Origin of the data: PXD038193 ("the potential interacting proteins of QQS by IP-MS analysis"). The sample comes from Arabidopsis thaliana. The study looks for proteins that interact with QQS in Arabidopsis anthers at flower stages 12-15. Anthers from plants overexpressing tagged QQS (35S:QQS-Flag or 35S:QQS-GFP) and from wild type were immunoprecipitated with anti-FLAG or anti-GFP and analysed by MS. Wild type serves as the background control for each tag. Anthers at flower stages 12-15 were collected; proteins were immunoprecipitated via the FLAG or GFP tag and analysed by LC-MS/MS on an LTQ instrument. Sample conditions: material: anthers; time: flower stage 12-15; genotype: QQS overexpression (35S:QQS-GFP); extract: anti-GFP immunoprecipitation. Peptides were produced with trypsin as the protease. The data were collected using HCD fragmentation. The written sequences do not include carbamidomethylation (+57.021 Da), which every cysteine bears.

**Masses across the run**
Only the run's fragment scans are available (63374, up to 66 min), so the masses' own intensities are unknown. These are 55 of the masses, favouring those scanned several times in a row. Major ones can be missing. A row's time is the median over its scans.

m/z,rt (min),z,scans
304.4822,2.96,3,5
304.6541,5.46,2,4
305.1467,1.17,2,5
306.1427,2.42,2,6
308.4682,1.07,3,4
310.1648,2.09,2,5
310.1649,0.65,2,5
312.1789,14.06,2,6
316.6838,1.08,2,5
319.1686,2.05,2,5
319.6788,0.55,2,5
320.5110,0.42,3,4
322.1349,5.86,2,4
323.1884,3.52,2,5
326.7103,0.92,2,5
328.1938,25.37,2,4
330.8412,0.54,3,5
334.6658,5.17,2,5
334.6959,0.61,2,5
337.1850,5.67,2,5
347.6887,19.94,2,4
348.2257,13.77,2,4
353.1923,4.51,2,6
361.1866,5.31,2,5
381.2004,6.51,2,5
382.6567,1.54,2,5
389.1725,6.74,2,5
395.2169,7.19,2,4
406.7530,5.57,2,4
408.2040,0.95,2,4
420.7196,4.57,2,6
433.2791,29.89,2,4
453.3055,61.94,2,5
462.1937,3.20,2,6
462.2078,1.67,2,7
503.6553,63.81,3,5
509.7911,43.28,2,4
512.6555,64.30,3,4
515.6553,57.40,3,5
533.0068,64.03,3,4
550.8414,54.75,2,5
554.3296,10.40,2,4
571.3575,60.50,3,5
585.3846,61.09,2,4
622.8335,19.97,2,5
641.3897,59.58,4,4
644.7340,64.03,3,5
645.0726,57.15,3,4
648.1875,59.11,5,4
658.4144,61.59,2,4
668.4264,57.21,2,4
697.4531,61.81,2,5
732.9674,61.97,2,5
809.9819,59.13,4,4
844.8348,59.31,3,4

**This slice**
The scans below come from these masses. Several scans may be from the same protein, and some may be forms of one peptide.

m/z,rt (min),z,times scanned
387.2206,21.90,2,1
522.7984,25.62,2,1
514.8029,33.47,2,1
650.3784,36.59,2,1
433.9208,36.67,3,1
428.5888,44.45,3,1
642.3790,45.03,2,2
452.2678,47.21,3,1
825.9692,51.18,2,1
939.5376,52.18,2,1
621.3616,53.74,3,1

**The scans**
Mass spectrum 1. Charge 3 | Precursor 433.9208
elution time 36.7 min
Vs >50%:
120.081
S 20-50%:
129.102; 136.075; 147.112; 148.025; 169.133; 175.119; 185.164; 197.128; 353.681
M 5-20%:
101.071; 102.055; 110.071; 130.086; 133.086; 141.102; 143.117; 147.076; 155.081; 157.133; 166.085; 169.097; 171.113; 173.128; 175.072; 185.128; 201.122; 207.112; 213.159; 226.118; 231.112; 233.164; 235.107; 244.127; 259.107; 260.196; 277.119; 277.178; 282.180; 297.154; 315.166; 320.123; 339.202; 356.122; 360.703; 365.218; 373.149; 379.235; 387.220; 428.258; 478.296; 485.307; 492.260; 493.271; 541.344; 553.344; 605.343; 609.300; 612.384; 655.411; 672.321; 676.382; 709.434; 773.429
Assigned peaks:
  175.12 y1
  492.26 y4
  605.34 y5
  676.38 y6
  773.43 y7
  387.22 y7²⁺
  185.13 b2
  428.26 y4-CH4SO
  541.34 y5-CH4SO
  612.38 y6-CH4SO
  709.43 y7-CH4SO
  339.20 b4-H2O
  157.13 a2
Peptide call: IAATAVPALVM(ox)AR [fairly high, 90%]

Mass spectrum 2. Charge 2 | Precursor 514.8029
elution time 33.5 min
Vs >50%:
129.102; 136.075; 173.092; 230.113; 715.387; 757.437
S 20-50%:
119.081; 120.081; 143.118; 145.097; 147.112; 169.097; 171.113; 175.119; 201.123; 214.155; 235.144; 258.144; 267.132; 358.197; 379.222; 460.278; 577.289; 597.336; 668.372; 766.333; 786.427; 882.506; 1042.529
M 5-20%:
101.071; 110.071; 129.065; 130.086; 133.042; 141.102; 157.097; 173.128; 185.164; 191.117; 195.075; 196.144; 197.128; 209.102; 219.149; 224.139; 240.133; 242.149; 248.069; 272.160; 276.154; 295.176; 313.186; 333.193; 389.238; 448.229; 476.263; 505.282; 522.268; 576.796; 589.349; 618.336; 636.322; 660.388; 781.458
Assigned peaks:
  175.12 y1
  476.26 y4
  589.35 y5
  295.18 y5²⁺
  660.39 y6
  757.44 y7
  379.22 y7²⁺
  173.09 b2
  272.16 b3
  145.10 a2
Peptide call: TAVPALVMAR [fairly high, 90%]

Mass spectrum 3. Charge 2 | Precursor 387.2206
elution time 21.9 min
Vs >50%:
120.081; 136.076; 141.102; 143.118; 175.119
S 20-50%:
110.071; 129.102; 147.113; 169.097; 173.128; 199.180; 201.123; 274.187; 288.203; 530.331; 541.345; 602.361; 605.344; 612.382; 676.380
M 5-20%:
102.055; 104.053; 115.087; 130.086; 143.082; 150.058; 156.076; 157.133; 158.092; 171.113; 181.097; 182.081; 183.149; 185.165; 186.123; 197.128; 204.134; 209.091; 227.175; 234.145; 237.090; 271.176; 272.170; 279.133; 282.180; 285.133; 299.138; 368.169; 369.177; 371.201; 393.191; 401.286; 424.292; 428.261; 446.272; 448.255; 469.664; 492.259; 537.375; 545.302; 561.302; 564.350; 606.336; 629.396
Compared with scan 1, this peptide measures about 526.31 Da lighter. Shared peaks include that scan's y1, y4, y5 and y6.
Assigned peaks:
  175.12 y1
  393.19 y3
  492.26 y4
  605.34 y5
  676.38 y6
  169.10 b2
  282.18 b3
  158.09 y1-NH3
  428.26 y4-CH4SO
  541.35 y5-CH4SO
  612.38 y6-CH4SO
  141.10 a2
  104.05 Imm-M
Peptide call: PALVM(ox)AR [high, 99%]

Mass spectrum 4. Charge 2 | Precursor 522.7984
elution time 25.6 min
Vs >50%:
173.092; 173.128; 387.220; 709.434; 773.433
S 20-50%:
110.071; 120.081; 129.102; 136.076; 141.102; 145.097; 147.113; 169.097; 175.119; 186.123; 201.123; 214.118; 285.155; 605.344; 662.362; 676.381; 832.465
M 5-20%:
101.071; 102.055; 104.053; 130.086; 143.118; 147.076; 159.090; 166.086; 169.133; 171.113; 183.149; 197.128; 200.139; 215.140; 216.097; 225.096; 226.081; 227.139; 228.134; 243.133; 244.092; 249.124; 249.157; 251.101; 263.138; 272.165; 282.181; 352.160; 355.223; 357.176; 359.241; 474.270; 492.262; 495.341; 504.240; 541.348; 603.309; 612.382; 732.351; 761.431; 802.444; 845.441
Against scan 2, this peptide measures about 15.99 Da heavier. Shared peaks include that scan's b2 and y1. Moved by the same mass, divided by the ion's charge: that scan's y4 to 492.26, y5 to 605.34, y6 to 676.38, y7 to 773.43, y7²⁺ to 387.22.
Assigned peaks:
  175.12 y1
  492.26 y4
  605.34 y5
  676.38 y6
  773.43 y7
  387.22 y7²⁺
  173.09 b2
  541.35 y5-CH4SO
  612.38 y6-CH4SO
  709.43 y7-CH4SO
  355.22 y7-CH4SO²⁺
  145.10 a2
  282.18 int. PAL
  104.05 Imm-M
Peptide call: TAVPALVM(ox)AR [high, 99%]

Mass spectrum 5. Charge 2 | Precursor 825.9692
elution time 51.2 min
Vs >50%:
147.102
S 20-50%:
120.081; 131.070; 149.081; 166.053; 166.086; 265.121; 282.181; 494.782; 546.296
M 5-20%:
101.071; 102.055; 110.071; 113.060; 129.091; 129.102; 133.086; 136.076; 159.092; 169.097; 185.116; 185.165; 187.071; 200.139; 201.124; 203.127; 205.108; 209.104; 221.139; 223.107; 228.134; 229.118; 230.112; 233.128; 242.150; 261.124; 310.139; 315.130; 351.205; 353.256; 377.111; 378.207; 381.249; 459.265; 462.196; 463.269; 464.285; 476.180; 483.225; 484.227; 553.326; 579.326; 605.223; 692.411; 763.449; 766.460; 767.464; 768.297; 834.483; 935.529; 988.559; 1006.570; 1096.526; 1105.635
Assigned peaks:
  166.05 y1
  265.12 y2
  378.21 y3
  546.30 y5
  209.10 b2
  579.33 b6
  692.41 b7
  763.45 b8
  834.48 b9
  935.53 b10
  1006.57 b11
  1105.64 b12
  553.33 b12²⁺
  102.06 y1-CH4SO
  201.12 y2-CH4SO
  459.27 b10-H2O²⁺
  988.56 b11-H2O
  494.78 b11-H2O²⁺
  282.18 int. PAL
  381.25 int. VPAL
  110.07 Imm-H
Peptide call: HAIVSAIAATAVPALVM(ox) [high, 99%]

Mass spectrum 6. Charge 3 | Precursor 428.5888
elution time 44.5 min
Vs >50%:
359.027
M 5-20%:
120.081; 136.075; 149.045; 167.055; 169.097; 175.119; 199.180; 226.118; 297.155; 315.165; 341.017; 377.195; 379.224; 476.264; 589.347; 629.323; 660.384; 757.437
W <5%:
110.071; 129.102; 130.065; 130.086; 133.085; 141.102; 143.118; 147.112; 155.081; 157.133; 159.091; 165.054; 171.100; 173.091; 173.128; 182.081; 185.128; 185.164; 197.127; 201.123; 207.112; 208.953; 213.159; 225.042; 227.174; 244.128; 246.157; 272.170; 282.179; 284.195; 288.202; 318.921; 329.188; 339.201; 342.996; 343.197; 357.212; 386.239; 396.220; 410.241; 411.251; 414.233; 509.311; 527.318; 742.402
Compared with scan 1, the neutral mass is about 16.00 Da lighter. The peaks in common include scan 1's b2 and y1. Shifted by that mass, divided by the ion's charge: scan 1's y4 to 476.26, y5 to 589.35, y6 to 660.38, y7 to 757.44, y7²⁺ to 379.22.
Assigned peaks:
  175.12 y1
  246.16 y2
  377.20 y3
  476.26 y4
  589.35 y5
  660.38 y6
  757.44 y7
  379.22 y7²⁺
  185.13 b2
  357.21 b4
  527.32 b6
  339.20 b4-H2O
  410.24 b5-H2O
  509.31 b6-H2O
  157.13 a2
  226.12 int. AAT-H2O
  244.13 int. AAT
  282.18 int. PAL
  284.20 int. ALV
  315.17 int. AATA
  343.20 int. ATAV
Peptide call: IAATAVPALVMAR [high, 99%]

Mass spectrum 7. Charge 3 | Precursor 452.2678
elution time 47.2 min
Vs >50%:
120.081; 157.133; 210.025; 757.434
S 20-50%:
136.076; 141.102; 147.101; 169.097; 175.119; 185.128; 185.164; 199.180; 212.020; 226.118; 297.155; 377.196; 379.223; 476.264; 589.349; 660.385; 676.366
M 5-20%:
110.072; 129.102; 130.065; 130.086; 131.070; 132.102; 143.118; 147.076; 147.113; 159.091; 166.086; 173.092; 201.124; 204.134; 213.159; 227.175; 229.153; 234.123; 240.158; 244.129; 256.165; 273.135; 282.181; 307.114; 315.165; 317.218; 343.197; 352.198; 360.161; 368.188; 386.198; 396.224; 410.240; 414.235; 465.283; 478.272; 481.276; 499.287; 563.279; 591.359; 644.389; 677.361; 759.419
Against scan 6, the neutral mass is about 71.04 Da heavier. Recurring here: that scan's y1, y3, y4, y5, y6, y7 and y7²⁺. Moved by the same mass: that scan's b2 to 256.17 (b3 here).
Assigned peaks:
  175.12 y1
  377.20 y3
  476.26 y4
  589.35 y5
  660.39 y6
  757.43 y7
  379.22 y7²⁺
  185.13 b2
  256.17 b3
  499.29 b6
  410.24 b5-H2O
  481.28 b6-H2O
  157.13 a2
  226.12 int. AAT-H2O
  244.13 int. AAT
  282.18 int. PAL
  315.17 int. AATA
  343.20 int. ATAV
Peptide call: AIAATAVPALVMAR [high, 99%]

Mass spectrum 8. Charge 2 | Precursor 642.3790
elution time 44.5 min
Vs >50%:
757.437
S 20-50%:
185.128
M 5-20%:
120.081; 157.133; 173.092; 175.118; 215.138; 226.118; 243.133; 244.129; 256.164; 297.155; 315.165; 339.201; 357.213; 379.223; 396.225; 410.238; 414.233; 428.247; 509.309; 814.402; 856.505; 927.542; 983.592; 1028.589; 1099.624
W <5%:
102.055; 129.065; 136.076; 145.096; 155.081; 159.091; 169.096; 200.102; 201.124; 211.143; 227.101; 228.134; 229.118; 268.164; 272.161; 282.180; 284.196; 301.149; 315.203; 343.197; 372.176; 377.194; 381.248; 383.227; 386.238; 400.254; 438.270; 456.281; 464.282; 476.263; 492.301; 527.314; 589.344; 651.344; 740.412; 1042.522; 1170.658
Same neutral mass as scan 6, at another charge and at about the same time. Shared peaks include scan 6's b4, b6, y1, y3, y4, y5, y7 and y7²⁺.
Assigned peaks:
  175.12 y1
  377.19 y3
  476.26 y4
  589.34 y5
  757.44 y7
  379.22 y7²⁺
  856.51 y8
  927.54 y9
  1028.59 y10
  1099.62 y11
  1170.66 y12
  185.13 b2
  256.16 b3
  357.21 b4
  428.25 b5
  527.31 b6
  740.41 y7-NH3
  339.20 b4-H2O
  410.24 b5-H2O
  509.31 b6-H2O
  157.13 a2
  400.25 a5
  145.10 int. AT-CO
  155.08 int. AT-H2O
  169.10 int. PA
  173.09 int. AT
  226.12 int. AAT-H2O
  244.13 int. AAT
  268.16 int. AVP
  272.16 int. TAV
  282.18 int. PAL
  284.20 int. ALV
  315.17 int. AATA
  343.20 int. ATAV
  381.25 int. VPAL
Peptide call: IAATAVPALVMAR [high, 99%]

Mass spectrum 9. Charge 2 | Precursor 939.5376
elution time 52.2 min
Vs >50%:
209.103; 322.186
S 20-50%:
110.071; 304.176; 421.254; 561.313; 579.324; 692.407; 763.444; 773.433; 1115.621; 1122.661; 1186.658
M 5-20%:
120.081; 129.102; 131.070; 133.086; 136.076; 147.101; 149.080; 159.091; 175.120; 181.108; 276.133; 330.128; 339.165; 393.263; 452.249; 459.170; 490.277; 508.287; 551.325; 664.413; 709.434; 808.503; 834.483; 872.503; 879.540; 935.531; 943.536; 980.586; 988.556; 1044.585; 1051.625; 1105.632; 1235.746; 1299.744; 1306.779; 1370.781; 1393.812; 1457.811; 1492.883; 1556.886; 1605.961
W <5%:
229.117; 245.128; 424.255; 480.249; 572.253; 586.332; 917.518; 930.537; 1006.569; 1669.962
Compared with scan 5, this peptide measures about 227.14 Da heavier. Shared peaks include scan 5's b2, b6, b7, b8, b9, b10, b11 and b12. Moved by the same mass: that scan's y5 to 773.43 (y7 here).
Assigned peaks:
  175.12 y1
  773.43 y7
  872.50 y8
  943.54 y9
  1044.59 y10
  1115.62 y11
  1186.66 y12
  1299.74 y13
  1370.78 y14
  1457.81 y15
  1556.89 y16
  1669.96 y17
  209.10 b2
  322.19 b3
  421.25 b4
  508.29 b5
  579.32 b6
  692.41 b7
  763.44 b8
  834.48 b9
  935.53 b10
  1006.57 b11
  1105.63 b12
  709.43 y7-CH4SO
  808.50 y8-CH4SO
  879.54 y9-CH4SO
  980.59 y10-CH4SO
  1051.63 y11-CH4SO
  1122.66 y12-CH4SO
  1235.75 y13-CH4SO
  1306.78 y14-CH4SO
  1393.81 y15-CH4SO
  1492.88 y16-CH4SO
  1605.96 y17-CH4SO
  304.18 b3-H2O
  490.28 b5-H2O
  561.31 b6-H2O
  917.52 b10-H2O
  988.56 b11-H2O
  181.11 a2
  393.26 a4
  551.33 a6
  664.41 a7
  930.54 parent-H2O²⁺
  110.07 Imm-H
Peptide call: HAIVSAIAATAVPALVM(ox)AR [high, 99%]

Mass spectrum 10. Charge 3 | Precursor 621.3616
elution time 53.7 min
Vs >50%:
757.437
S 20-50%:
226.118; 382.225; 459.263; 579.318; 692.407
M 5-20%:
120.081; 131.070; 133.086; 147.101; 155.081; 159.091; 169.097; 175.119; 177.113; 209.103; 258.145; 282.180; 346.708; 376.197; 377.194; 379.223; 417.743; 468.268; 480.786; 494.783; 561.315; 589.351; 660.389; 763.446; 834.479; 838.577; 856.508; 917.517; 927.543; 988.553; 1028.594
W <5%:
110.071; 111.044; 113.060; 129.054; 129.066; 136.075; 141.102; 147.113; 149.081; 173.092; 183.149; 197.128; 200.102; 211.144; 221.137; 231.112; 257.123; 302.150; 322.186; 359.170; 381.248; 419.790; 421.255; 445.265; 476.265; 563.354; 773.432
Compared with scan 9, this peptide measures about 16.00 Da lighter. The peaks in common include that scan's b2, b3, b4, b6, b7, b8, b9 and y1. Moved by the same mass: scan 9's y7 to 757.44, y8 to 856.51, y9 to 927.54, y10 to 1028.59.
Assigned peaks:
  175.12 y1
  377.19 y3
  476.27 y4
  589.35 y5
  660.39 y6
  757.44 y7
  379.22 y7²⁺
  856.51 y8
  927.54 y9
  1028.59 y10
  209.10 b2
  322.19 b3
  421.26 b4
  579.32 b6
  692.41 b7
  346.71 b7²⁺
  763.45 b8
  382.23 b8²⁺
  834.48 b9
  417.74 b9²⁺
  468.27 b10²⁺
  561.32 b6-H2O
  917.52 b10-H2O
  459.26 b10-H2O²⁺
  988.55 b11-H2O
  494.78 b11-H2O²⁺
  141.10 int. PA-CO
  155.08 int. AT-H2O
  169.10 int. PA
  173.09 int. AT
  197.13 int. VP
  258.15 int. VSA
  282.18 int. PAL
  302.15 int. VMA
  381.25 int. VPAL
  110.07 Imm-H
Peptide call: HAIVSAIAATAVPALVMAR [high, 99%]

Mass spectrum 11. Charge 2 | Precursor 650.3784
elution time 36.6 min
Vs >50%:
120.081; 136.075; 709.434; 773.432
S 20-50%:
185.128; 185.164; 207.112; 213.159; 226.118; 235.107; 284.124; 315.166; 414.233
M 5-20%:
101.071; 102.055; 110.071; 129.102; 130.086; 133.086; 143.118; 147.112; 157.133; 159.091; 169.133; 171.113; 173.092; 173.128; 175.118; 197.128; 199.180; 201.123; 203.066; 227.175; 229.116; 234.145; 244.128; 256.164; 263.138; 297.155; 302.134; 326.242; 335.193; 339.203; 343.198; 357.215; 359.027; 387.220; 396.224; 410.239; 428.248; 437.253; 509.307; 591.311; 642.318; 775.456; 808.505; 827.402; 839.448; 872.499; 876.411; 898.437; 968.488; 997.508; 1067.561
The same neutral mass as scan 1, in a different charge state and at about the same time. Shared peaks include scan 1's b2, y1, y7 and y7²⁺.
Assigned peaks:
  175.12 y1
  773.43 y7
  387.22 y7²⁺
  872.50 y8
  185.13 b2
  256.16 b3
  357.22 b4
  428.25 b5
  709.43 y7-CH4SO
  808.51 y8-CH4SO
  339.20 b4-H2O
  410.24 b5-H2O
  509.31 b6-H2O
  157.13 a2
  226.12 int. AAT-H2O
  244.13 int. AAT
  315.17 int. AATA
  343.20 int. ATAV
Peptide call: IAATAVPALVM(ox)AR [high, 99%]

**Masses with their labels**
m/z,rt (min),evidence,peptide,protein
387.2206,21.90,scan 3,PALVM(ox)AR,RPL4D (or a close relative)
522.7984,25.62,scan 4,TAVPALVM(ox)AR,RPL4D (or a close relative)
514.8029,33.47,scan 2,TAVPALVMAR,RPL4D (or a close relative)
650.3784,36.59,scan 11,IAATAVPALVM(ox)AR,RPL4D (or a close relative)
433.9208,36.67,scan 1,IAATAVPALVM(ox)AR,RPL4D (or a close relative)
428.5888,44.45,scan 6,IAATAVPALVMAR,RPL4D (or a close relative)
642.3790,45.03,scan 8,IAATAVPALVMAR,RPL4D (or a close relative)
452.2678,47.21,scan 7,AIAATAVPALVMAR,RPL4D (or a close relative)
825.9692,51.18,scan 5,HAIVSAIAATAVPALVM(ox),RPL4D (or a close relative)
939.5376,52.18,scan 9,HAIVSAIAATAVPALVM(ox)AR,RPL4D (or a close relative)
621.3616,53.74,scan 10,HAIVSAIAATAVPALVMAR,RPL4D (or a close relative)

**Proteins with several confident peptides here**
- Scans 1, 2, 3, 4, 5, 6, 7, 8, 9, 10 and 11: 6 peptides of Large ribosomal subunit protein uL4y (RPL4D, P49691). These scans cover residues 128-146 of its 407 residues. Each could also come from a close relative.